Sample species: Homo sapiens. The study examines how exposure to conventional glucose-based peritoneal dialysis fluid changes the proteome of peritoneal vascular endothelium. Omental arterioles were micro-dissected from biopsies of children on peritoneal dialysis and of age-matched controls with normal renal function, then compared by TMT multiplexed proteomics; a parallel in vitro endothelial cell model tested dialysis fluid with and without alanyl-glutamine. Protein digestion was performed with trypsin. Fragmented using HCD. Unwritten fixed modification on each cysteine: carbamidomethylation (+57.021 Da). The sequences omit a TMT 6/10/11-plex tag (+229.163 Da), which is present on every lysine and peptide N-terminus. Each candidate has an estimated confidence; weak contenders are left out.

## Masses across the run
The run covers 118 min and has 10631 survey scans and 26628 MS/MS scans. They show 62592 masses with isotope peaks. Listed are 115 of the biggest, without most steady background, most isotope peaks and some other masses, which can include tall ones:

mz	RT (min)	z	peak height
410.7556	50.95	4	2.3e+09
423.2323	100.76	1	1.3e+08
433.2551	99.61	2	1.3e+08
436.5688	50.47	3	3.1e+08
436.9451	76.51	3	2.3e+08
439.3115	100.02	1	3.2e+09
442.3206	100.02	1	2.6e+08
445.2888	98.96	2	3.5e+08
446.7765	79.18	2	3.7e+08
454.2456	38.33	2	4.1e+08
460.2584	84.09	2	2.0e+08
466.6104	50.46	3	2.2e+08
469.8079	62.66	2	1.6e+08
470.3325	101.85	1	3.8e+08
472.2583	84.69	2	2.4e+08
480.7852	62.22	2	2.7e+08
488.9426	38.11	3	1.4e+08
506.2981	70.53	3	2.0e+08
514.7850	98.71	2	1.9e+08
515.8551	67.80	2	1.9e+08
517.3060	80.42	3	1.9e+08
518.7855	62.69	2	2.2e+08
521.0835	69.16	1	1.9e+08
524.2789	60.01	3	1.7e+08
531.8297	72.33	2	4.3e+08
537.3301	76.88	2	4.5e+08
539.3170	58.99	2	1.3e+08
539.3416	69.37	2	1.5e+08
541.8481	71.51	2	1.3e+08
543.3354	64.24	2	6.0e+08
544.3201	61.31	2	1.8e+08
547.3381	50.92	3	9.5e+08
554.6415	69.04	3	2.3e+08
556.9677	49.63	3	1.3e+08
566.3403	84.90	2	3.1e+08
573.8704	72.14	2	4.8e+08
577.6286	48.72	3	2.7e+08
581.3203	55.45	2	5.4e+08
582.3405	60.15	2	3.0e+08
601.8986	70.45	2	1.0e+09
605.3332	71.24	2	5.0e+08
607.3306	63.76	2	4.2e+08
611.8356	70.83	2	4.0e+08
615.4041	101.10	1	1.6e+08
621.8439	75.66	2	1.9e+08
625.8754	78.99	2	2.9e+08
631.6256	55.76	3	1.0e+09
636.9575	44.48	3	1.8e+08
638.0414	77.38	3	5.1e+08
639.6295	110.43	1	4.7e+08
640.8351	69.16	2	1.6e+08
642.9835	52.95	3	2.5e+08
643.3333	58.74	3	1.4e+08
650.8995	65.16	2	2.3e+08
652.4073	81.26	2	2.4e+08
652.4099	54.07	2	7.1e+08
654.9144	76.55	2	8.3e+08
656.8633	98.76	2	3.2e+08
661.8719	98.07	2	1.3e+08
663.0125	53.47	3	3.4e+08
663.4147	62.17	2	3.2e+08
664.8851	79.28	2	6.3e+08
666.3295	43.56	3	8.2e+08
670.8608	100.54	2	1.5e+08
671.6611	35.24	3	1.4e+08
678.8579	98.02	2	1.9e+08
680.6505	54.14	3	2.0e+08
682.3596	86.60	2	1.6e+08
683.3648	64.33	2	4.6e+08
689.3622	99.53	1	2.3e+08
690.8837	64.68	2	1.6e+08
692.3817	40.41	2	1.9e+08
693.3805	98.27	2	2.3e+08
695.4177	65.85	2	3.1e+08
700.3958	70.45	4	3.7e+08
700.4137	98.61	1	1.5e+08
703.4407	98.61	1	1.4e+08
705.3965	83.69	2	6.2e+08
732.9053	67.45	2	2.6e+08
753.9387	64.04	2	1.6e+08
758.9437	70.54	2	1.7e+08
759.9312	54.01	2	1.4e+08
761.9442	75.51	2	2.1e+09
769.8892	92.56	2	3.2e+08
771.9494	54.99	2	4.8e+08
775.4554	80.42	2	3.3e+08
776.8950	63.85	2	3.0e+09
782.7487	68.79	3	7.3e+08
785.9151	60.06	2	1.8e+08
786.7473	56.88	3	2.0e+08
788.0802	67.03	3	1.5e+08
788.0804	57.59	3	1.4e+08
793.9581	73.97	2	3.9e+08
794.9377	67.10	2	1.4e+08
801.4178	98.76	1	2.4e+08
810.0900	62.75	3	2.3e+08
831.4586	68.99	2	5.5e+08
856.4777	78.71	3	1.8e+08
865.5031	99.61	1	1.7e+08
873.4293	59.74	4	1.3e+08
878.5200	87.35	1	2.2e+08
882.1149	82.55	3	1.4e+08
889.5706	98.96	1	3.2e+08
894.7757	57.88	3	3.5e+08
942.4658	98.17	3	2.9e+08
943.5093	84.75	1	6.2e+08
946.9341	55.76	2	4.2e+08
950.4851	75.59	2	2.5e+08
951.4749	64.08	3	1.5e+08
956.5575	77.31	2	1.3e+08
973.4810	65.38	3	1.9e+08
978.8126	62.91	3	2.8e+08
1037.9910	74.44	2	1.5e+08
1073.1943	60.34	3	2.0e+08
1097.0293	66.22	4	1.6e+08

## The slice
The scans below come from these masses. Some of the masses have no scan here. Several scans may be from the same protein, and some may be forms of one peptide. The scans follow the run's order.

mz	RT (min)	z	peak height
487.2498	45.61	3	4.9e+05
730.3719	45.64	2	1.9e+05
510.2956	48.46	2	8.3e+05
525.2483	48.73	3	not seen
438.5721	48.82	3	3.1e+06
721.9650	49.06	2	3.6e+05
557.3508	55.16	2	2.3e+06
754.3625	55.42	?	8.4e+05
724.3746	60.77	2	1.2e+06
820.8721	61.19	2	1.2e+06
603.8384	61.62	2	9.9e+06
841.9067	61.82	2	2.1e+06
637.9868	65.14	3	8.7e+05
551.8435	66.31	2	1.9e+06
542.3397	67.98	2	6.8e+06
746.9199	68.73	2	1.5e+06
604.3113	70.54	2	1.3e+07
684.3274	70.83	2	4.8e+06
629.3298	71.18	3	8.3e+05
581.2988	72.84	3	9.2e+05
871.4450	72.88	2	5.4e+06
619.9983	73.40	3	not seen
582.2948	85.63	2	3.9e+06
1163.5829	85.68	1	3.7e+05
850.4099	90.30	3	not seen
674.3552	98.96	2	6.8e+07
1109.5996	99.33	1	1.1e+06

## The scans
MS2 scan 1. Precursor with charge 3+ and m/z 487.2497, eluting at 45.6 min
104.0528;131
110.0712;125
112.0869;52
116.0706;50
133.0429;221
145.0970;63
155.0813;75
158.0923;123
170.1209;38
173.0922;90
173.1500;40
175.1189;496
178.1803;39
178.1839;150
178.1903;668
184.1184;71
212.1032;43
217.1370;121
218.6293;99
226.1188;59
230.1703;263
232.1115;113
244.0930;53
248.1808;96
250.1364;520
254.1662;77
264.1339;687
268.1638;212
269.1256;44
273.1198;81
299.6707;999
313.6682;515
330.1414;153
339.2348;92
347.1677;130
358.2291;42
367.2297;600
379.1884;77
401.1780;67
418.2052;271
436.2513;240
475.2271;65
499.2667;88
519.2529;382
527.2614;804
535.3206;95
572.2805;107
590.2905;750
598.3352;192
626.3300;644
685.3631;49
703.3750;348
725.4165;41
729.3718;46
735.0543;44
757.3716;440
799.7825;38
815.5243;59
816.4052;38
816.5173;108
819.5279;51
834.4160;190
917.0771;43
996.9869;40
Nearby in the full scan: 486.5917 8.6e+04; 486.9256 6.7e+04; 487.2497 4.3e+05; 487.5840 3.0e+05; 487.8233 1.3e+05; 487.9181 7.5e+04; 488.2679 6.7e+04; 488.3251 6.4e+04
Proposed peptide: HCVMIATAGDR (0.99)
From: Chaperone Ric-8A (RIC8A, Q9NPQ8)
Fragment matches: Imm-M (104.05); Imm-H (110.07); Imm-R-NH3 (112.09); Imm-C(cam) (133.04); internal AT-CO (145.10); internal AT-H2O (155.08); y(1)-NH3 (158.09); internal AT (173.09); y(1) (175.12); b(1)²⁺ (184.12); whole tag (230.17); internal AGD (244.09); b(2)²⁺ (264.13); y(2)-NH3 (273.12); b(3)²⁺ (313.67); y(3)-NH3 (330.14); a(1) (339.23); y(3) (347.17); b(1) (367.23); b(4)²⁺ (379.19); y(4)-NH3 (401.18); y(4) (418.21); a(2) (499.27); y(5) (519.25); b(2) (527.26); y(6)-H2O (572.28); y(6) (590.29); a(3) (598.34); b(3) (626.33); y(7)-H2O (685.36); y(7) (703.38); a(4) (729.37); b(4) (757.37); y(8)-H2O (816.41); y(8) (834.42)

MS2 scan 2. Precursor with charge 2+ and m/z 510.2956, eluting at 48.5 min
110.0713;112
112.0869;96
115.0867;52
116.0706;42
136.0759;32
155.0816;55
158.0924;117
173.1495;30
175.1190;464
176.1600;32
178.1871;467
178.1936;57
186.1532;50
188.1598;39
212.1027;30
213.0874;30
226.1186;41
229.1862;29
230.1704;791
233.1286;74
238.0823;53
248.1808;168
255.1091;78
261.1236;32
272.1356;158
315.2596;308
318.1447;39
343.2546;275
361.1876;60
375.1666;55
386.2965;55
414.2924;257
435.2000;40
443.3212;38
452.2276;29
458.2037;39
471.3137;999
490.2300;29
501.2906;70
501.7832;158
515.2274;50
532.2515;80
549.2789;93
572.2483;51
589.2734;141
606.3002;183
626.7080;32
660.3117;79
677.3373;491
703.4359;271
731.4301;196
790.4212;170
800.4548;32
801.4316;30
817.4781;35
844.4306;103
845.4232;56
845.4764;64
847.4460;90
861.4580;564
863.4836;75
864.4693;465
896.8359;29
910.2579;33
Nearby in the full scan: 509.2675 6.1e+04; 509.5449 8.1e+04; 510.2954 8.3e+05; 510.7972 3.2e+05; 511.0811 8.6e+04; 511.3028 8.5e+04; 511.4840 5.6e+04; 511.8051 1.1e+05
Proposed peptide: IAGPYNR (0.99)
From: Vigilin (HDLBP, Q00341)
Fragment matches: Imm-R-NH3 (112.09); Imm-Y (136.08); internal GP (155.08); y(1)-NH3 (158.09); y(1) (175.12); internal AGP (226.12); whole tag (230.17); internal PY-CO (233.13); internal PY (261.12); y(2)-NH3 (272.14); a(1) (315.26); internal GPY (318.14); b(1) (343.25); internal PYN (375.17); a(2) (386.30); b(2) (414.29); y(3)-NH3 (435.20); a(3) (443.32); y(3) (452.23); b(3) (471.31); precursor-H2O²⁺ (501.29); precursor-NH3²⁺ (501.78); y(4)-NH3 (532.25); y(4) (549.28); y(5)-NH3 (589.27); y(5) (606.30); y(6)-NH3 (660.31); y(6) (677.34); a(5) (703.44); b(5) (731.43); a(6) (817.48); b(6) (845.48)

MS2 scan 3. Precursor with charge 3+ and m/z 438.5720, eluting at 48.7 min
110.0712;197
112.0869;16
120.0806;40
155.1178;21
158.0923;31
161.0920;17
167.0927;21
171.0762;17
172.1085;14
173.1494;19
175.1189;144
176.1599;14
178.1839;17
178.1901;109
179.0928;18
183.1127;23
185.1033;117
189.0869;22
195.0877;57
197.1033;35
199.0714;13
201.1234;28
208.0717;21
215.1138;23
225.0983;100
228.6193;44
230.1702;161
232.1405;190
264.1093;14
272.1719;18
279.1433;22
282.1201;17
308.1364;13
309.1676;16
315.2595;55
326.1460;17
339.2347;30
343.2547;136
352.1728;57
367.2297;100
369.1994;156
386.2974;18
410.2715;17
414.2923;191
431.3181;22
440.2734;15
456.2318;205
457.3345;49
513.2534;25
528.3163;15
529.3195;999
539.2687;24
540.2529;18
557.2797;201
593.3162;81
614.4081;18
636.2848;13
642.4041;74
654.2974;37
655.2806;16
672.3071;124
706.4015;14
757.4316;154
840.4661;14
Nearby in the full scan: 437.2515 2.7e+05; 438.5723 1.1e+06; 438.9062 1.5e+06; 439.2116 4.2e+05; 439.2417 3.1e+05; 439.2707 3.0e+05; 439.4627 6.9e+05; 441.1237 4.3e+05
Proposed peptide: LADIDTSHGR (0.99)
From: Nidogen-2 (NID2, Q14112)
Fragment matches: Imm-H (110.07); Imm-R-NH3 (112.09); y(1)-NH3 (158.09); internal TS-CO (161.09); internal HG-CO (167.09); internal TS-H2O (171.08); y(1) (175.12); y(3)²⁺ (185.10); internal TS (189.09); internal HG (195.09); internal SH-CO (197.10); y(2)-NH3 (215.11); internal SH (225.10); y(4)²⁺ (228.62); whole tag (230.17); y(2) (232.14); internal SHG-H2O (264.11); y(5)²⁺ (279.14); internal SHG (282.12); internal TSH-H2O (308.14); a(1) (315.26); internal TSH (326.15); b(1) (343.25); y(3)-NH3 (352.17); y(3) (369.20); a(2) (386.30); b(2) (414.29); y(4) (456.23); b(3) (529.32); y(5)-H2O (539.27); y(5)-NH3 (540.25); y(5) (557.28); a(4) (614.41); b(4) (642.40); y(6)-H2O (654.30); y(6)-NH3 (655.28); y(6) (672.31); b(5) (757.43); b(6)-H2O (840.47)

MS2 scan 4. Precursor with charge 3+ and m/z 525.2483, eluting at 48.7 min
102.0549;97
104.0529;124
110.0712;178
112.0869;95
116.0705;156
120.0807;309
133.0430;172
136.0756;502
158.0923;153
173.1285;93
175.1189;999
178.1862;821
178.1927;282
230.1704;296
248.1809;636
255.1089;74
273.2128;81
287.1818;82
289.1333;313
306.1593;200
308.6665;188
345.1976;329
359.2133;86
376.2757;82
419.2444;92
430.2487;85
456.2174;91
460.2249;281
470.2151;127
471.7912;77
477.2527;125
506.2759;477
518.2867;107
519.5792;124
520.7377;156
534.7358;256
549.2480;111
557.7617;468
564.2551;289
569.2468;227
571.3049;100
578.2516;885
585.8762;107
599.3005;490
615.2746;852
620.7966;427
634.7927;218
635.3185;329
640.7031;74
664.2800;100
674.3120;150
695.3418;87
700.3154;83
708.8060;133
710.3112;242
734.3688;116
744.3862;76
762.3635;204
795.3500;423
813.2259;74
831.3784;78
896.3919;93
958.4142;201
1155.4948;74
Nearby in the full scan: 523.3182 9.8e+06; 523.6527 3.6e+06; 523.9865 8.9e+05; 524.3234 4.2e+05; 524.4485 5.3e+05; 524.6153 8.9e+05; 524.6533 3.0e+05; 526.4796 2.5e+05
Proposed peptide: DDRYCESIMR (0.99)
From: Angiogenin (ANG, P03950)
Fragment matches: Imm-E (102.05); Imm-M (104.05); Imm-R-NH3 (112.09); Imm-C(cam) (133.04); Imm-Y (136.08); y(1)-NH3 (158.09); y(1) (175.12); whole tag (230.17); y(2)-NH3 (289.13); y(2) (306.16); b(3)²⁺ (308.67); b(1) (345.20); y(3) (419.24); b(2) (460.22); b(5)²⁺ (470.22); y(4) (506.28); b(6)²⁺ (534.74); y(8)-NH3²⁺ (549.25); y(8)²⁺ (557.76); b(7)-H2O²⁺ (569.25); b(7)²⁺ (578.25); b(3)-NH3 (599.30); y(9)²⁺ (615.27); b(8)²⁺ (634.79); y(5) (635.32); b(9)²⁺ (700.32); b(4)-NH3 (762.36); y(6) (795.35); y(7) (958.41); b(7) (1155.49)

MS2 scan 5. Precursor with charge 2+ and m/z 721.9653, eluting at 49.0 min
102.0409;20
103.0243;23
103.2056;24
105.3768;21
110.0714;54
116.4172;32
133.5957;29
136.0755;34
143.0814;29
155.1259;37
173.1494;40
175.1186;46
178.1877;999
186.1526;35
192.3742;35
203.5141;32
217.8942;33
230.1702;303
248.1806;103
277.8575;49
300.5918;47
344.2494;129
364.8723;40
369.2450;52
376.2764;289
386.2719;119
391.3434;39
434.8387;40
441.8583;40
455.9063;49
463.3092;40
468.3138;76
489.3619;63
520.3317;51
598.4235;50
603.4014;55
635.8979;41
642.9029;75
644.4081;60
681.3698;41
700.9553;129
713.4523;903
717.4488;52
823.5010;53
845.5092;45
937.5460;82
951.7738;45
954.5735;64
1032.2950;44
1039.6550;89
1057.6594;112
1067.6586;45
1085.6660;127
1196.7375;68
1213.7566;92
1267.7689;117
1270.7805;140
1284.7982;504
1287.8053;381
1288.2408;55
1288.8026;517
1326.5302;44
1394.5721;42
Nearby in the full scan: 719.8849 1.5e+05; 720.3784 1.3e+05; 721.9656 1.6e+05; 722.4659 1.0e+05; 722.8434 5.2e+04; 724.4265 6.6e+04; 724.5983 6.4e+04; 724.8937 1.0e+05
Proposed peptide: RVIQNNLK (0.99)
From: Nidogen-2 (NID2, Q14112)
Fragment matches: whole tag (230.17); y(1) (376.28); b(1) (386.27); b(2)-NH3 (468.31); y(2) (489.36); b(3) (598.42); y(3) (603.40); precursor-NH3²⁺ (713.45); y(4) (717.45); b(5)-NH3 (823.50); y(5) (845.51); b(6)-NH3 (937.55); b(6) (954.57); a(7) (1039.66); y(7) (1057.66); b(7) (1067.66)

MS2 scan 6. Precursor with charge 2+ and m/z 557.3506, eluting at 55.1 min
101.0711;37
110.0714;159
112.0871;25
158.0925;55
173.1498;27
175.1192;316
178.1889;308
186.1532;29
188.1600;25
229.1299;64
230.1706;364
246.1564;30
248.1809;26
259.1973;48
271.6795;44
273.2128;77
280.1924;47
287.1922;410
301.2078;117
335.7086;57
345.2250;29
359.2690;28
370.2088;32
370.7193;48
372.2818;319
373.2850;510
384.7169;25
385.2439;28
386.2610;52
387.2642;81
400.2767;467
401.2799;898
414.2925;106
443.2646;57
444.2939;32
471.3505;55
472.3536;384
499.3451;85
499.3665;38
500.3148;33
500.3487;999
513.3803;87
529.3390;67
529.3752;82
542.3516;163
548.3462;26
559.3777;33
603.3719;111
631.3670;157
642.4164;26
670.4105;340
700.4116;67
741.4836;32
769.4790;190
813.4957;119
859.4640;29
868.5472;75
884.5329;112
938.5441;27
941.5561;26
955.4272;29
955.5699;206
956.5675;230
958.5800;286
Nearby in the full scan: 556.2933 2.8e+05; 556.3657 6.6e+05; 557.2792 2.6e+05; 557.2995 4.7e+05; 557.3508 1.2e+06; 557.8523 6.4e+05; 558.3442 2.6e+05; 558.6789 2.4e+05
Proposed peptide: ALQQVVAR (0.99)
From: Glutamine--fructose-6-phosphate aminotransferase [isomerizing] 1 (GFPT1, Q06210)
Fragment matches: Imm-Q (101.07); Imm-R-NH3 (112.09); y(1)-NH3 (158.09); y(1) (175.12); y(2)-NH3 (229.13); whole tag (230.17); y(2) (246.16); a(1) (273.21); b(1) (301.21); y(3) (345.23); b(2) (414.29); y(4) (444.29); b(3) (542.35); precursor-H2O²⁺ (548.35); a(4) (642.42); b(4) (670.41); y(6) (700.41); a(5) (741.48); b(5) (769.48); y(7) (813.50); b(6) (868.55)

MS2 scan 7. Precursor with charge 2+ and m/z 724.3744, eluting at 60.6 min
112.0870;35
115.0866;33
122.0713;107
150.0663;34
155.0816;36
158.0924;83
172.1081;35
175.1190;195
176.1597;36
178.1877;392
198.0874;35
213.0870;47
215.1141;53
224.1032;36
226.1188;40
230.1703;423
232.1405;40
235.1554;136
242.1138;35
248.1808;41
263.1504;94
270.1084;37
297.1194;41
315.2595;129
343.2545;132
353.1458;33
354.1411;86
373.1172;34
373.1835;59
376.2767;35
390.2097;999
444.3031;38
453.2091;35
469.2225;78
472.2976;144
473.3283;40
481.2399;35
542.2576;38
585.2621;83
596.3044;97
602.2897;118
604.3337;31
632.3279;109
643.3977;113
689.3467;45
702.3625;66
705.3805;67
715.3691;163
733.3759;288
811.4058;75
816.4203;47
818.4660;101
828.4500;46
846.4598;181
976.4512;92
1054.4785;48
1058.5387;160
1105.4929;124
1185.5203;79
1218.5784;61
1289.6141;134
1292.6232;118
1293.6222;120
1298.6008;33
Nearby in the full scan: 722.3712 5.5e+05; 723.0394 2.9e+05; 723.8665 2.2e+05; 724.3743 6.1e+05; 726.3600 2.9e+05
Proposed peptide: LECTLPDGTGR (0.99)
From: Nidogen-2 (NID2, Q14112)
Fragment matches: Imm-R-NH3 (112.09); y(1)-NH3 (158.09); y(1) (175.12); internal PD (213.09); y(2)-NH3 (215.11); whole tag (230.17); y(2) (232.14); internal PDG (270.11); a(1) (315.26); b(1) (343.25); y(4)-NH3 (373.18); y(4) (390.21); a(2) (444.30); b(2) (472.30); y(6)-NH3 (585.26); y(6) (602.29); a(3) (604.33); b(3) (632.33); a(4) (705.38); y(7) (715.37); b(4) (733.38); y(8) (816.42); a(5) (818.47); b(5)-H2O (828.45); b(5) (846.46); y(9) (976.45); b(7) (1058.54); y(10) (1105.49)

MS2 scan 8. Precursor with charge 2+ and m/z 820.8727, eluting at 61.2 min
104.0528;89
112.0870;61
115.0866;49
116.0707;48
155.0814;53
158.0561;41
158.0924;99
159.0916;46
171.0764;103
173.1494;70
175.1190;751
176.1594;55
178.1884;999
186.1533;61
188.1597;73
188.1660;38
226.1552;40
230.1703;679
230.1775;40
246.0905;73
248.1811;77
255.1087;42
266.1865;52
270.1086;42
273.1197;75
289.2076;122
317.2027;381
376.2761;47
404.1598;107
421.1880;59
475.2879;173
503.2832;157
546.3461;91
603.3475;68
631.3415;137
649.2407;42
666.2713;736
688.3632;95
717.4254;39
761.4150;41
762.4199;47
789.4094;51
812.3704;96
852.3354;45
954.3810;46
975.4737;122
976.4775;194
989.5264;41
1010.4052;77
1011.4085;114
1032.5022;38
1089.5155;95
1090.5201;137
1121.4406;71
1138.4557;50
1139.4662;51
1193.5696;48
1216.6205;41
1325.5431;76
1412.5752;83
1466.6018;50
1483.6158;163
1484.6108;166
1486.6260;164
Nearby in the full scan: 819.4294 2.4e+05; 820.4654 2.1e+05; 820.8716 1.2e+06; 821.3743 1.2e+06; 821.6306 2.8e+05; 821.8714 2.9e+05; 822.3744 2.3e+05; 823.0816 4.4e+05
Proposed peptide: SWQGTADGGMMDR (0.99)
From: Scaffold attachment factor B1 (SAFB, Q15424)
Fragment matches: Imm-M (104.05); Imm-R-NH3 (112.09); y(1)-NH3 (158.09); Imm-W (159.09); y(1) (175.12); whole tag (230.17); internal GGM (246.09); y(2)-NH3 (273.12); a(1) (289.21); b(1) (317.20); y(3)-NH3 (404.16); y(3) (421.19); a(2) (475.29); b(2) (503.28); a(3) (603.35); b(3) (631.34); y(6)-NH3 (649.24); y(6) (666.27); b(4) (688.36); a(5) (761.42); b(5) (789.41); y(8) (852.34); b(7) (975.47); y(10) (1010.41); b(8) (1032.50); b(9) (1089.52); y(11)-NH3 (1121.44); y(11) (1138.46); y(11) 13C (1139.47)

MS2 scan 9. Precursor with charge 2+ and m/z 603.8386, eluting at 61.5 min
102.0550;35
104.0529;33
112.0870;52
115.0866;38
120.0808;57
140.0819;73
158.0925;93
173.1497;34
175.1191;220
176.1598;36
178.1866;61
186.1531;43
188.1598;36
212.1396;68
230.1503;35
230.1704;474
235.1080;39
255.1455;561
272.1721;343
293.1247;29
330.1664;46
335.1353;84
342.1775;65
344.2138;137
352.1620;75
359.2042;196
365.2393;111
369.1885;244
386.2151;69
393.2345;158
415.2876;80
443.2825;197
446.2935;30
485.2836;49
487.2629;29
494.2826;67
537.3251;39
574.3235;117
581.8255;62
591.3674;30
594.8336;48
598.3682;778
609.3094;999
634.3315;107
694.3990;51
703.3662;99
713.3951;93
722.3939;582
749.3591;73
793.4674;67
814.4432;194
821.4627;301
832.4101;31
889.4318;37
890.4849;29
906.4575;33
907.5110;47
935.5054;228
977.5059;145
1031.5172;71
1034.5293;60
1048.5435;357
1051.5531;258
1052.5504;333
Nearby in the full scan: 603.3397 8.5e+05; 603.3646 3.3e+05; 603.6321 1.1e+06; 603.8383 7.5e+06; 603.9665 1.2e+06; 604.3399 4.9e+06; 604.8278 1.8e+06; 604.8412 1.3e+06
Proposed peptide: YTDLVNPR (0.99)
From: Nidogen-2 (NID2, Q14112)
Fragment matches: Imm-R-NH3 (112.09); y(1)-NH3 (158.09); y(1) (175.12); whole tag (230.17); y(2)-NH3 (255.15); y(2) (272.17); internal TDL (330.17); a(1) (365.24); y(3)-NH3 (369.19); y(3) (386.22); b(1) (393.23); y(4) (485.28); b(2) (494.28); precursor-H2O²⁺ (594.83); y(5) (598.37); b(3) (609.31); a(4) (694.40); y(6) (713.40); b(4) (722.39); a(5) (793.47); y(7) (814.44); b(5) (821.46); a(6) (907.51); b(6) (935.51)

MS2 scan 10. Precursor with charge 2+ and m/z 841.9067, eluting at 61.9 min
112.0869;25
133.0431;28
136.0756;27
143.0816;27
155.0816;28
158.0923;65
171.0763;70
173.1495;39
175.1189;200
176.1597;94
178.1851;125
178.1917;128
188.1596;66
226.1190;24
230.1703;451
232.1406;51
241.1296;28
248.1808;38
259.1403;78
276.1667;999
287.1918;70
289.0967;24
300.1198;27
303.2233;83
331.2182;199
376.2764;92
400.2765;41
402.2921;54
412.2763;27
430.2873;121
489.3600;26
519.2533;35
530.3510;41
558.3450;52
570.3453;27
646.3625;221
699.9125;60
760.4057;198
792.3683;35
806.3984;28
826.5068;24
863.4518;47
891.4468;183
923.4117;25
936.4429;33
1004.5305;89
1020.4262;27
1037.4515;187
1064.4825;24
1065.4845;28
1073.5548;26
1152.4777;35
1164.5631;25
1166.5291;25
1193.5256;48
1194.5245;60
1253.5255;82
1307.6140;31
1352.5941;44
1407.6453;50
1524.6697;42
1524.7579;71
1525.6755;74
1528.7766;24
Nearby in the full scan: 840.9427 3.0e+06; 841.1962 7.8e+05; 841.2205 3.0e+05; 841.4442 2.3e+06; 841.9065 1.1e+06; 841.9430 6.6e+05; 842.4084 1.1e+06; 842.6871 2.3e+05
Proposed peptide: TVTDNMLCAGDTR (0.99)
From: Tissue-type plasminogen activator (PLAT, P00750)
Fragment matches: Imm-R-NH3 (112.09); Imm-C(cam) (133.04); y(1)-NH3 (158.09); y(1) (175.12); whole tag (230.17); y(2)-NH3 (259.14); y(2) (276.17); internal CAG (289.10); a(1) (303.22); b(1) (331.22); a(2) (402.29); b(2)-H2O (412.28); b(2) (430.29); y(5) (519.25); b(4) (646.36); b(5) (760.41); y(7) (792.37); a(6) (863.45); b(6) (891.45); y(8) (923.41); b(7) (1004.53); y(9)-NH3 (1020.43); y(9) (1037.45); y(10) (1152.48); b(8) (1164.56); y(11) (1253.53); y(12) (1352.59); b(11) (1407.65)

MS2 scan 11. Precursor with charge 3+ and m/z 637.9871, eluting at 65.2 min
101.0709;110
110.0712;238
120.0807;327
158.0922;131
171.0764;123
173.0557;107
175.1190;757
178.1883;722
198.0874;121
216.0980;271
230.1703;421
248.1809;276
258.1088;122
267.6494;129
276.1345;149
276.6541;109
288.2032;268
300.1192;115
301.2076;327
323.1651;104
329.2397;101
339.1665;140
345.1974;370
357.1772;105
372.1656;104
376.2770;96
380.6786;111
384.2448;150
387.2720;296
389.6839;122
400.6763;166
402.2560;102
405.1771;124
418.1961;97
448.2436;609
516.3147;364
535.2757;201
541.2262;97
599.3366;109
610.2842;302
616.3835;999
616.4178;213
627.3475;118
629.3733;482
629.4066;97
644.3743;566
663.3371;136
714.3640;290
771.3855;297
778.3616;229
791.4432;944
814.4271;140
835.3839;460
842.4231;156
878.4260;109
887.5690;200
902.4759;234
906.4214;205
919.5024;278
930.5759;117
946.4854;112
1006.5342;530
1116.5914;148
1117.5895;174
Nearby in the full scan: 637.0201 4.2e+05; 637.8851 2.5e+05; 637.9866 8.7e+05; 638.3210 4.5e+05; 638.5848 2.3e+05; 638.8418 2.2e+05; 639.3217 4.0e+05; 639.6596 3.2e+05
Proposed peptide: AM[Oxidation]SQDGASQFQEVIR (0.99)
From: UTP--glucose-1-phosphate uridylyltransferase (UGP2, Q16851)
Fragment matches: Imm-Q (101.07); Imm-F (120.08); y(1)-NH3 (158.09); internal DG (173.06); y(1) (175.12); internal SQ-H2O (198.09); internal SQ (216.10); whole tag (230.17); internal QE (258.11); internal QF (276.13); y(2) (288.20); b(1) (301.21); internal QEV-H2O (339.17); internal QEV (357.18); b(2)-CH4SO (384.24); y(3) (387.27); internal FQE (405.18); b(2) (448.24); y(4) (516.31); b(3) (535.28); b(4)-CH4SO (599.34); y(5)-NH3 (627.35); y(5) (644.37); b(4) (663.34); b(5)-CH4SO (714.36); b(6)-CH4SO (771.39); b(5) (778.36); y(6) (791.44); b(6) (835.38); b(7)-CH4SO (842.42); a(7) (878.43); y(7)-NH3 (902.48); b(7) (906.42); y(7) (919.50); y(8) (1006.53); y(10)-H2O (1116.59); y(10)-H2O 13C (1117.59)

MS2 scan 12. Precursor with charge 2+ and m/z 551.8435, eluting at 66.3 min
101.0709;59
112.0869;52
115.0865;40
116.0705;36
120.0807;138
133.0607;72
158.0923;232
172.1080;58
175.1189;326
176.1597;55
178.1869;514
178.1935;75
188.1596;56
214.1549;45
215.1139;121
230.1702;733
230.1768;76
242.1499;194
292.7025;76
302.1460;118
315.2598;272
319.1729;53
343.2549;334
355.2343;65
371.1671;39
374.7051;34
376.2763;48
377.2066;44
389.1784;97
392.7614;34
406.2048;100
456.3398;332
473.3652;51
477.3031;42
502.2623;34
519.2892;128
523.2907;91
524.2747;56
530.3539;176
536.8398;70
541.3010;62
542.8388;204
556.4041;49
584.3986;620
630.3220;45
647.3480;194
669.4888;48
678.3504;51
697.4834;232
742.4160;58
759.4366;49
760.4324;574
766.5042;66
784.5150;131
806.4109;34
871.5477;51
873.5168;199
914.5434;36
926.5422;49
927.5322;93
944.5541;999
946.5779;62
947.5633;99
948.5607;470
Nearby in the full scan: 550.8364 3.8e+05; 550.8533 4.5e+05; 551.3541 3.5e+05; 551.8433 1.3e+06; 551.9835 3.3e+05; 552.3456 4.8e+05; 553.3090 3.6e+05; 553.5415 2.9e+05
Proposed peptide: IIQISSGR (0.99)
From: Isoform 2 of Synaptopodin-2 (SYNPO2, Q9UMS6-2) (or a close relative)
Fragment matches: Imm-Q (101.07); Imm-R-NH3 (112.09); y(1)-NH3 (158.09); y(1) (175.12); internal IQ-CO (214.15); y(2)-NH3 (215.11); whole tag (230.17); internal IQ (242.15); y(3)-NH3 (302.15); a(1) (315.26); y(3) (319.17); b(1) (343.25); internal IQI (355.23); y(4)-NH3 (389.18); y(4) (406.20); b(2) (456.34); y(5)-NH3 (502.26); y(5) (519.29); precursor-H2O²⁺ (542.84); a(3) (556.40); b(3) (584.40); y(6)-NH3 (630.32); y(6) (647.35); a(4) (669.49); b(4) (697.48); y(7)-H2O (742.42); y(7) (760.43); b(5)-H2O (766.50); b(5) (784.52); b(6) (871.55)

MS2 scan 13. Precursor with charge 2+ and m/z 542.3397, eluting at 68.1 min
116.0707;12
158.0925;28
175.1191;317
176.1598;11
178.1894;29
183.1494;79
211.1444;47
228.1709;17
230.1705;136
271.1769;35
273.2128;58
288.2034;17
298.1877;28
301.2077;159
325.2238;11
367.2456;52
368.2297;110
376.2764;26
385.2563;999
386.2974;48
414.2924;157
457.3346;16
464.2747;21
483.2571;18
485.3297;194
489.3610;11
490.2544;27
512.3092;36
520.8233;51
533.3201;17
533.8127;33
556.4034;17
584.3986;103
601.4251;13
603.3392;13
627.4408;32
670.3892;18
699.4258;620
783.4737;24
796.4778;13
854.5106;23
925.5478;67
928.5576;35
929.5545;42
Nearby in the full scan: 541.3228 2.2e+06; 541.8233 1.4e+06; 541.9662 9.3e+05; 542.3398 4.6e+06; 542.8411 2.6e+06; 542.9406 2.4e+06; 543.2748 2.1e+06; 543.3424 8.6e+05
Proposed peptide: AIAVDPIR (0.95)
From: Nidogen-2 (NID2, Q14112) (or a close relative)
Fragment matches: y(1)-NH3 (158.09); y(1) (175.12); internal PI-CO (183.15); internal PI (211.14); whole tag (230.17); y(2)-NH3 (271.18); a(1) (273.21); y(2) (288.20); b(1) (301.21); y(3)-H2O (367.25); y(3)-NH3 (368.23); y(3) (385.26); a(2) (386.30); b(2) (414.29); a(3) (457.33); y(4)-NH3 (483.26); b(3) (485.33); a(4) (556.40); b(4) (584.40); y(6) (670.39); b(5) (699.43); y(7) (783.47); b(6) (796.48)

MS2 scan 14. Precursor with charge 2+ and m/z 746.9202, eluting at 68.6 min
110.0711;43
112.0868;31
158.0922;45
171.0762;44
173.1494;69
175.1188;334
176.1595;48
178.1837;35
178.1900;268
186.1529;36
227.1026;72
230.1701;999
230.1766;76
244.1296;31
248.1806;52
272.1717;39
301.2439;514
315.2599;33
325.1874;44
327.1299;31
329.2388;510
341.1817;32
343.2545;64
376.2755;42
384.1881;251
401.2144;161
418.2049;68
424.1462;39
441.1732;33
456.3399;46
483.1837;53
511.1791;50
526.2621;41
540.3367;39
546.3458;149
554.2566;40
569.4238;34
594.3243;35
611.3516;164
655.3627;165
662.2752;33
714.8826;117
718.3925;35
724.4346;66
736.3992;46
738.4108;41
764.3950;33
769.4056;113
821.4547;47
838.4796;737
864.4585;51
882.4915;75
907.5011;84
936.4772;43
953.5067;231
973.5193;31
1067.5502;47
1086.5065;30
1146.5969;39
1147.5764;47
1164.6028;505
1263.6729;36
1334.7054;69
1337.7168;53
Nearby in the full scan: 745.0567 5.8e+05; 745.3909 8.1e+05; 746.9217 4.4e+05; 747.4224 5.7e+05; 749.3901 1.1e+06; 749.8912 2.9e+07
Proposed peptide: VPNN[Deamidated]NLPIPER (0.99)
From: Adipocyte enhancer-binding protein 1 (AEBP1, Q8IUX7)
Fragment matches: Imm-R-NH3 (112.09); y(1)-NH3 (158.09); y(1) (175.12); internal PE (227.10); whole tag (230.17); a(1) (301.24); internal NLP (325.19); internal PNN[Deamidated] (327.13); b(1) (329.24); y(3)-NH3 (384.19); y(3) (401.21); internal PNN[Deamidated]N (441.17); b(3) (540.34); internal PNN[Deamidated]NL (554.26); y(5)-NH3 (594.32); y(5) (611.35); b(4) (655.36); y(6) (724.43); precursor-NH3²⁺ (738.41); b(5) (769.41); y(7)-NH3 (821.45); y(7) (838.48); b(6) (882.49); y(8)-NH3 (936.48); y(8) (953.51); y(9) (1067.55); y(10)-H2O (1146.60); y(10)-NH3 (1147.58); y(10) (1164.60)

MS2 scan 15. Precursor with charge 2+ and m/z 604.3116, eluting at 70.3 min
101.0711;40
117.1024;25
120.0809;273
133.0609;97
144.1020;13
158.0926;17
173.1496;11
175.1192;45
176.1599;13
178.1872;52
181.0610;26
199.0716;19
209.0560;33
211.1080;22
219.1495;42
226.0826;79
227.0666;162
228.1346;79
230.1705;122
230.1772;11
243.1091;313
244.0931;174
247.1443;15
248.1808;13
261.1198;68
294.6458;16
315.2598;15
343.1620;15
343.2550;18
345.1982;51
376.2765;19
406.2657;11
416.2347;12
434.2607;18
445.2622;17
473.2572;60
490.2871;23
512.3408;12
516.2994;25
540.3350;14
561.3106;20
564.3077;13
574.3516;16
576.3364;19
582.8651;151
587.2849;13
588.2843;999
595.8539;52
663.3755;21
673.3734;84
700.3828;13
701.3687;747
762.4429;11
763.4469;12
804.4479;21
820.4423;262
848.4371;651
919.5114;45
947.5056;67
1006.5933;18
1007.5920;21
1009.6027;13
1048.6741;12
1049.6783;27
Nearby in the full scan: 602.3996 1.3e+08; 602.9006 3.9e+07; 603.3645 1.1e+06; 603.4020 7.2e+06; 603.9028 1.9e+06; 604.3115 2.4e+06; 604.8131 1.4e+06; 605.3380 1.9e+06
Proposed peptide: DQDLFVQN (0.99)
From: Microfibril-associated glycoprotein 4 (MFAP4, P55083)
Fragment matches: Imm-Q (101.07); Imm-F (120.08); y(1) (133.06); internal FV-CO (219.15); internal VQ (228.13); whole tag (230.17); y(2)-H2O (243.11); y(2)-NH3 (244.09); internal FV (247.14); y(2) (261.12); y(3)-NH3 (343.16); b(1) (345.20); a(2) (445.26); b(2) (473.26); b(3) (588.28); a(4) (673.37); b(4) (701.37); a(5) (820.44); b(5) (848.44); a(6) (919.51); b(6) (947.51)

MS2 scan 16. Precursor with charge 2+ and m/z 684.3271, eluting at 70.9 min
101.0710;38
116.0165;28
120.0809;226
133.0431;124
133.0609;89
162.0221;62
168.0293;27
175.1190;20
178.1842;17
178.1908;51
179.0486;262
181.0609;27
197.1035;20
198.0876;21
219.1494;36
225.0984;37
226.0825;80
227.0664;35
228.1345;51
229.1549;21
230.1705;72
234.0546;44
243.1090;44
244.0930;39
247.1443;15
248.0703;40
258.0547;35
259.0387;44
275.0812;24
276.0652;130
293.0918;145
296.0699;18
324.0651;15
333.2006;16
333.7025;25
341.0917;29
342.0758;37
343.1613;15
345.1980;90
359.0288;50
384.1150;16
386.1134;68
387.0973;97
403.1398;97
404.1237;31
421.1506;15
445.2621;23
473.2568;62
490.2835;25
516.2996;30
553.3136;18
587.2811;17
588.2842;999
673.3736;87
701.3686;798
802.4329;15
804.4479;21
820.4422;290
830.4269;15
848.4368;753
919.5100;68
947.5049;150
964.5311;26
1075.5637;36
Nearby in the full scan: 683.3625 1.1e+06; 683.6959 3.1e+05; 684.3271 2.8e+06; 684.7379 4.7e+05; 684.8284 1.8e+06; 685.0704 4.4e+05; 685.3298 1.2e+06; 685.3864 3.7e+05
Against scan 15, this peptide measures about 160.03 Da heavier. Recurring here: scan 15's b(1), b(2), b(3), b(4), b(5) and b(6). Moved by the same mass: scan 15's y(1) to 293.09 (y(2) here), y(2) to 421.15 (y(3) here).
Proposed peptide: DQDLFVQNC (0.99)
From: Microfibril-associated glycoprotein 4 (MFAP4, P55083)
Fragment matches: Imm-Q (101.07); Imm-F (120.08); Imm-C(cam) (133.04); y(1) (179.05); internal FV-CO (219.15); internal VQ (228.13); whole tag (230.17); internal QN (243.11); internal QD (244.09); internal FV (247.14); y(2)-H2O (275.08); y(2)-NH3 (276.07); y(2) (293.09); b(1) (345.20); y(3)-H2O (403.14); y(3)-NH3 (404.12); y(3) (421.15); a(2) (445.26); b(2) (473.26); b(3) (588.28); a(4) (673.37); b(4) (701.37); a(5) (820.44); b(5)-H2O (830.43); b(5) (848.44); a(6) (919.51); b(6) (947.50); b(7) (1075.56)

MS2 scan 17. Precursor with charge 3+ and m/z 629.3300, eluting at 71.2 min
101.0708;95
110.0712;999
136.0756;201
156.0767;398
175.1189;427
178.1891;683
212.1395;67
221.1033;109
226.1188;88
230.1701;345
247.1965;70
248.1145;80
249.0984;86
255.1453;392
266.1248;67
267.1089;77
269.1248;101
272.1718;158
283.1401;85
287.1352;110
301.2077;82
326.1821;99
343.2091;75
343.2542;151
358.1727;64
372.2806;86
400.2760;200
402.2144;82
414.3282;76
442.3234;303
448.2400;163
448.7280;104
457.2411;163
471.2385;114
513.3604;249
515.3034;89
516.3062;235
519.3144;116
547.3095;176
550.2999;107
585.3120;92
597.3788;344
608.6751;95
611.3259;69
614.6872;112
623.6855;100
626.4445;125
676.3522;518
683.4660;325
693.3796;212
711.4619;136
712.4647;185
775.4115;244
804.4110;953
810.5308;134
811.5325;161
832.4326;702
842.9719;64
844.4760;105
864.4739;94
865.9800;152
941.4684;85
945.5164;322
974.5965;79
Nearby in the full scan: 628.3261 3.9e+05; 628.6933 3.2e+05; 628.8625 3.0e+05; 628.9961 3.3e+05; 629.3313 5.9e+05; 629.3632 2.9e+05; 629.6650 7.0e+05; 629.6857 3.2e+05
Proposed peptide: W[Dioxidation]VEQHLGPQFVER (0.90)
From: 5'(3')-deoxyribonucleotidase, cytosolic type (NT5C, Q8TCD5)
Fragment matches: Imm-Q (101.07); Imm-H (110.07); y(1) (175.12); whole tag (230.17); internal GPQ (283.14); y(2)-NH3 (287.14); b(1) (448.24); b(5)²⁺ (471.24); a(2) (519.31); b(2) (547.31); y(4) (550.30); b(3) (676.35); y(6) (775.41); b(4) (804.41); y(7) (832.43); b(5) (941.47); y(8) (945.52)

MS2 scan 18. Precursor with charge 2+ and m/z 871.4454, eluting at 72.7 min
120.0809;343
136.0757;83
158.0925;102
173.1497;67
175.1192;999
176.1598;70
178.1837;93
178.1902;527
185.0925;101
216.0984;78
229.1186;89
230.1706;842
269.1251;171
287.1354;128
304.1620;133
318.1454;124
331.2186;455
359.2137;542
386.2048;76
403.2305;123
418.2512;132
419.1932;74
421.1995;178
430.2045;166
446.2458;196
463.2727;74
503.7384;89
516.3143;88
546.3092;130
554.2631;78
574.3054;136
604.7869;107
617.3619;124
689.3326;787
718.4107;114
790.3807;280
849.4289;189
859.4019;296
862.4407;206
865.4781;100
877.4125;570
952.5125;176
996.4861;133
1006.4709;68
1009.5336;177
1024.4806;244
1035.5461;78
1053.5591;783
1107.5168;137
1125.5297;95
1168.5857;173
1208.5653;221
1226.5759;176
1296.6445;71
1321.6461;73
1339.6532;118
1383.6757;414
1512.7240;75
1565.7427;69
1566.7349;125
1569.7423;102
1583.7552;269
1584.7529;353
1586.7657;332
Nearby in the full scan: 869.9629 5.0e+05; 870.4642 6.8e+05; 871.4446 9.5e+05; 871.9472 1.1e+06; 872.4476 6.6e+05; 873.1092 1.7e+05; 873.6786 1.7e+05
Proposed peptide: ESQDTSFTTLVER (0.99)
From: Glutamine--fructose-6-phosphate aminotransferase [isomerizing] 1 (GFPT1, Q06210)
Fragment matches: Imm-F (120.08); y(1)-NH3 (158.09); y(1) (175.12); internal SQ (216.10); internal VE (229.12); whole tag (230.17); y(2)-NH3 (287.14); y(2) (304.16); a(1) (331.22); b(1) (359.21); y(3)-NH3 (386.20); y(3) (403.23); a(2) (418.25); b(2) (446.25); y(4) (516.31); a(3) (546.31); b(3) (574.31); y(5) (617.36); b(4) (689.33); y(6) (718.41); b(5) (790.38); b(6)-H2O (859.40); precursor-H2O²⁺ (862.44); y(7) (865.48); b(6) (877.41); y(8) (952.51); a(7) (996.49); b(7)-H2O (1006.47); b(7) (1024.48); y(9)-H2O (1035.55); y(9) (1053.56); b(8)-H2O (1107.52); b(8) (1125.53); y(10) (1168.59); b(9)-H2O (1208.57); b(9) (1226.58); y(11) (1296.64); b(10)-H2O (1321.65); b(10) (1339.65); y(12) (1383.68)

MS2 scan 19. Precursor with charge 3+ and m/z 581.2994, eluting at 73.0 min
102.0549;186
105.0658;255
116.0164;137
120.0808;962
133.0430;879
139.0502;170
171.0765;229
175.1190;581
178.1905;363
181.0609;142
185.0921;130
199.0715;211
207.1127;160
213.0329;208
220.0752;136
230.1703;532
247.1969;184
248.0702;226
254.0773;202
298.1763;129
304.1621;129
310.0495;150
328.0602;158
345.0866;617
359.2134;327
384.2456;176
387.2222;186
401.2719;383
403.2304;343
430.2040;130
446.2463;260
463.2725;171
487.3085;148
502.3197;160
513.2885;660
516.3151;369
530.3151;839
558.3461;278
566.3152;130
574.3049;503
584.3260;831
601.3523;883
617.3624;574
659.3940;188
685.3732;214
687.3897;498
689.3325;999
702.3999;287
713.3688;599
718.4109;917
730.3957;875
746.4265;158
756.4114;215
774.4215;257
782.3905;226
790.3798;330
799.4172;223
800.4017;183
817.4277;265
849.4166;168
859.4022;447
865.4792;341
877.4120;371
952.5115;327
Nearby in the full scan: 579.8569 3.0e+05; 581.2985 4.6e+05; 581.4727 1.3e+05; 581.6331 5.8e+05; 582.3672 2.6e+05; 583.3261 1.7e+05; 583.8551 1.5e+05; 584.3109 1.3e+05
Same neutral mass as scan 18, in a different charge state and at about the same time. The peaks in common include that scan's y(1), y(2), y(3), y(4), y(5), y(6), y(7) and y(8).
Proposed peptide: ESQDTSFTTLVER (0.99)
From: Glutamine--fructose-6-phosphate aminotransferase [isomerizing] 1 (GFPT1, Q06210)
Fragment matches: Imm-E (102.05); Imm-F (120.08); y(1) (175.12); whole tag (230.17); y(2) (304.16); b(1) (359.21); y(3) (403.23); b(2) (446.25); y(4) (516.32); b(3) (574.30); y(5) (617.36); b(4) (689.33); y(6) (718.41); b(5) (790.38); a(6) (849.42); b(6)-H2O (859.40); y(7) (865.48); b(6) (877.41); y(8) (952.51)

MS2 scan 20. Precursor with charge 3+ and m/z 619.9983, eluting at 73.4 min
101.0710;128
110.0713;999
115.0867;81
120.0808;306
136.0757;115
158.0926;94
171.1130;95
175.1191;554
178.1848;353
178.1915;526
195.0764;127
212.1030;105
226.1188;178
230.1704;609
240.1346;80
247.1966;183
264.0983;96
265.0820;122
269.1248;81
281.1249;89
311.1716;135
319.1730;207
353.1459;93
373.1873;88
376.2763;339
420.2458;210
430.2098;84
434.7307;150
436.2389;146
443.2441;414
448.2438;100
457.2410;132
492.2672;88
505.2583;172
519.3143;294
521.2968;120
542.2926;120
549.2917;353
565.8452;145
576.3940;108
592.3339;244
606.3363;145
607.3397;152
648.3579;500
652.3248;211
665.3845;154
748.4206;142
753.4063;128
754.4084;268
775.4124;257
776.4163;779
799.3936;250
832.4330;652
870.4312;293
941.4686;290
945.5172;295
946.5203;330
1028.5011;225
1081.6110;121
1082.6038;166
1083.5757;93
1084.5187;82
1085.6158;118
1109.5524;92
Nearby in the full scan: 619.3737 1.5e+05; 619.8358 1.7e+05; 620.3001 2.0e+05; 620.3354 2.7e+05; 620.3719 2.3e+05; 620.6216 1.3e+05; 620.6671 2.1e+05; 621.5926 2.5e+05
Compared with scan 17, this peptide measures about 28.00 Da lighter. Recurring here: scan 17's y(1), y(6), y(7) and y(8). Shifted by that mass, divided by the ion's charge: scan 17's b(1) to 420.25, b(2) to 519.31, b(3) to 648.36, b(4) to 776.42, b(5)²⁺ to 457.24.
Proposed peptide: W[Trp->Kynurenin]VEQHLGPQFVER (0.90)
From: 5'(3')-deoxyribonucleotidase, cytosolic type (NT5C, Q8TCD5)
Fragment matches: Imm-Q (101.07); Imm-H (110.07); Imm-F (120.08); y(1)-NH3 (158.09); y(1) (175.12); whole tag (230.17); internal PQF (373.19); b(1) (420.25); internal GPQF (430.21); b(5)²⁺ (457.24); b(2) (519.31); b(7)²⁺ (542.29); b(3) (648.36); a(4) (748.42); y(6) (775.41); b(4) (776.42); y(7) (832.43); y(8) (945.52); y(8) 13C (946.52); b(7) (1083.58)

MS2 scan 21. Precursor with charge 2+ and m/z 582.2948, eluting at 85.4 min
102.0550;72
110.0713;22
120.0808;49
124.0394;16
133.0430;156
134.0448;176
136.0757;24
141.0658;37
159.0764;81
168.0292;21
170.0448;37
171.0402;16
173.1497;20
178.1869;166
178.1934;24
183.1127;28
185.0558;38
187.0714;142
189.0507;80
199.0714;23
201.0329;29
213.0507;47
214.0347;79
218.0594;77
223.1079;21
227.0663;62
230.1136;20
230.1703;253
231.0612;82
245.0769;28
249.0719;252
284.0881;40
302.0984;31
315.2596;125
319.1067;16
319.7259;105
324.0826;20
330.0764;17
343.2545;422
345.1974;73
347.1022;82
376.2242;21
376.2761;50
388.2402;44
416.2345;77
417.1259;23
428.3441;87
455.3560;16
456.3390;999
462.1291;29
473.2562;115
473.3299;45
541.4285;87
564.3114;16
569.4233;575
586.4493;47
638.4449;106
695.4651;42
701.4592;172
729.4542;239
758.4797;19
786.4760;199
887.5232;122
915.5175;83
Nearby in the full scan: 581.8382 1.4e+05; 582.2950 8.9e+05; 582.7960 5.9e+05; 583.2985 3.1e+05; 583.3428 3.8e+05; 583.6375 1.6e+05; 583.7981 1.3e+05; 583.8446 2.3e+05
Proposed peptide: LLLCGEDD (0.99)
From: Annexin A5 (ANXA5, P08758)
Fragment matches: Imm-E (102.06); Imm-C(cam) (133.04); y(1) (134.04); internal GE-CO (159.08); internal GE (187.07); internal CG (218.06); internal ED-H2O (227.07); whole tag (230.17); y(2)-H2O (231.06); internal ED (245.08); y(2) (249.07); internal GED-H2O (284.09); internal GED (302.10); a(1) (315.26); b(1) (343.25); internal CGE (347.10); y(4)-H2O (417.13); a(2) (428.34); b(2) (456.34); internal CGED (462.13); a(3) (541.43); b(3) (569.42); a(4) (701.46); b(4) (729.45); a(5) (758.48); b(5) (786.48); a(6) (887.52); b(6) (915.52)

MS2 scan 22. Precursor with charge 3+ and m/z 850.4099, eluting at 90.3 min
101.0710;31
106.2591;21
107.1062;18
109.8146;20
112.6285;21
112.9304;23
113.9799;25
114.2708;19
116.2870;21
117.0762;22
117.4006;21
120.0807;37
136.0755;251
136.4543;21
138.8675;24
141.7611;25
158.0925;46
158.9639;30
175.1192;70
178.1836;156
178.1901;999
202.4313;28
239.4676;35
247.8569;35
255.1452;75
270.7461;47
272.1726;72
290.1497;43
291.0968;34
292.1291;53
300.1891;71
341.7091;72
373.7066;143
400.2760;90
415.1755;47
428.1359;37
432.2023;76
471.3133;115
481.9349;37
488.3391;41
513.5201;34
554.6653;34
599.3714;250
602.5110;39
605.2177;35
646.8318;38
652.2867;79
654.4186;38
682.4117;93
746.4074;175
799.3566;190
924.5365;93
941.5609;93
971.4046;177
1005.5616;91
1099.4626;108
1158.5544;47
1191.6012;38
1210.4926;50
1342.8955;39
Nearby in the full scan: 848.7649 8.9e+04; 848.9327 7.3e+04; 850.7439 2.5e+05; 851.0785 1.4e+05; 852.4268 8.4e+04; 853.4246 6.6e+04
Proposed peptide: no confident match

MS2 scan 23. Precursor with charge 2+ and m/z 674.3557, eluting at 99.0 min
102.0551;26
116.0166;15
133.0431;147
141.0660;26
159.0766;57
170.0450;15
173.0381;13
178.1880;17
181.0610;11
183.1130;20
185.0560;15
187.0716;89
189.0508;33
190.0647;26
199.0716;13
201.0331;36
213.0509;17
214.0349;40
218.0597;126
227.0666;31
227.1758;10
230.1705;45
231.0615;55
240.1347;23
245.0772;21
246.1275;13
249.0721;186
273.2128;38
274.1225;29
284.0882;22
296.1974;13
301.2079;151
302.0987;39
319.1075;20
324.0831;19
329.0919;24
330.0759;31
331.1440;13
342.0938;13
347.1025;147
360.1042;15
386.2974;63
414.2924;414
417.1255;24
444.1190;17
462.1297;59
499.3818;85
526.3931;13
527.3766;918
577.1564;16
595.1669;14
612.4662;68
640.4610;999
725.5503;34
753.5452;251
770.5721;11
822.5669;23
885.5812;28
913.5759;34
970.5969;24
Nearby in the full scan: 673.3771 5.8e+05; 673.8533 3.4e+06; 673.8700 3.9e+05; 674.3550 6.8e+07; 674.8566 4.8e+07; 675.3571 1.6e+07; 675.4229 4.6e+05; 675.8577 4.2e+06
Relative to scan 21, this peptide measures about 184.12 Da heavier. Recurring here: that scan's y(2). Shifted by that mass: scan 21's b(1) to 527.38 (b(3) here), b(2) to 640.46 (b(4) here), b(3) to 753.55 (b(5) here), b(4) to 913.58 (b(6) here), b(5) to 970.60 (b(7) here).
Proposed peptide: ALLLLCGEDD (0.99)
From: Annexin A5 (ANXA5, P08758)
Fragment matches: Imm-E (102.06); Imm-C(cam) (133.04); internal GE-CO (159.08); internal GE (187.07); internal CG-CO (190.06); internal CG (218.06); internal ED-H2O (227.07); internal LL (227.18); whole tag (230.17); y(2)-H2O (231.06); internal ED (245.08); internal LC-CO (246.13); y(2) (249.07); a(1) (273.21); internal LC (274.12); internal GED-H2O (284.09); b(1) (301.21); internal GED (302.10); internal CGE-H2O (329.09); internal LCG (331.14); internal CGE (347.10); y(3)-H2O (360.10); a(2) (386.30); b(2) (414.29); y(4)-H2O (417.13); internal CGED (462.13); a(3) (499.38); b(3) (527.38); y(5)-H2O (577.16); y(5) (595.17); a(4) (612.47); b(4) (640.46); a(5) (725.55); b(5) (753.55); a(6) (885.58); b(6) (913.58); b(7) (970.60)

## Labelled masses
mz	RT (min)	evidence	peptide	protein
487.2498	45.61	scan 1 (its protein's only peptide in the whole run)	HCVMIATAGDR	RIC8A (rests on one peptide)
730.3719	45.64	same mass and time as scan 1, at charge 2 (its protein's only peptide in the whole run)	HCVMIATAGDR	RIC8A (rests on one peptide)
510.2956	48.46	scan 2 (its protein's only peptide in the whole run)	IAGPYNR	HDLBP (rests on one peptide)
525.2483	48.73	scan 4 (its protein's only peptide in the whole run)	DDRYCESIMR	ANG (rests on one peptide)
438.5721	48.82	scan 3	LADIDTSHGR	NID2
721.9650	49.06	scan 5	RVIQNNLK	NID2
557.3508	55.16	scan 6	ALQQVVAR	GFPT1
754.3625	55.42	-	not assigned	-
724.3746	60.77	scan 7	LECTLPDGTGR	NID2
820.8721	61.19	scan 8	SWQGTADGGMMDR	SAFB
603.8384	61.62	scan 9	YTDLVNPR	NID2
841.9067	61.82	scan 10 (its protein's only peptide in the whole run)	TVTDNMLCAGDTR	PLAT (rests on one peptide)
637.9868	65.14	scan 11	AM[Oxidation]SQDGASQFQEVIR	UGP2
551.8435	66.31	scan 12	IIQISSGR	SYNPO2 (or a close relative)
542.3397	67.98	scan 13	AIAVDPIR	NID2 (or a close relative)
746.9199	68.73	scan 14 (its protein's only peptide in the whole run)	VPNN[Deamidated]NLPIPER	AEBP1 (rests on one peptide)
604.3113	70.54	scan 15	DQDLFVQN	MFAP4
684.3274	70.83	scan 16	DQDLFVQNC	MFAP4
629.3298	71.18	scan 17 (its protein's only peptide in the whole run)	W[Dioxidation]VEQHLGPQFVER	NT5C (rests on one peptide)
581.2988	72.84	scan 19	ESQDTSFTTLVER	GFPT1
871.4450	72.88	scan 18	ESQDTSFTTLVER	GFPT1
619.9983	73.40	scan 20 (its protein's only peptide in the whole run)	W[Trp->Kynurenin]VEQHLGPQFVER	NT5C (rests on one peptide)
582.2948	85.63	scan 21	LLLCGEDD	ANXA5
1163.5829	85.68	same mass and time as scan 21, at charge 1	LLLCGEDD	ANXA5
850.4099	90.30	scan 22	not assigned	-
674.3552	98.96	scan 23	ALLLLCGEDD	ANXA5
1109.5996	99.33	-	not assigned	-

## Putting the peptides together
- Scans 3, 5, 7, 9 and 13: 5 peptides of Nidogen-2 (NID2, Q14112). These scans cover residues 110-119, 1225-1240 and 1298-1316 of its 1375 residues. 1 of the peptides could also come from a close relative.
- Scans 6, 18 and 19: 2 peptides of Glutamine--fructose-6-phosphate aminotransferase [isomerizing] 1 (GFPT1, Q06210). These scans cover residues 164-176 and 623-630 of its 699 residues.
- Scans 15 and 16: 2 peptides of Microfibril-associated glycoprotein 4 (MFAP4, P55083). These scans cover residues 191-199 of its 255 residues.
- Scans 21 and 23: 2 peptides of Annexin A5 (ANXA5, P08758). These scans cover residues 311-320 of its 320 residues.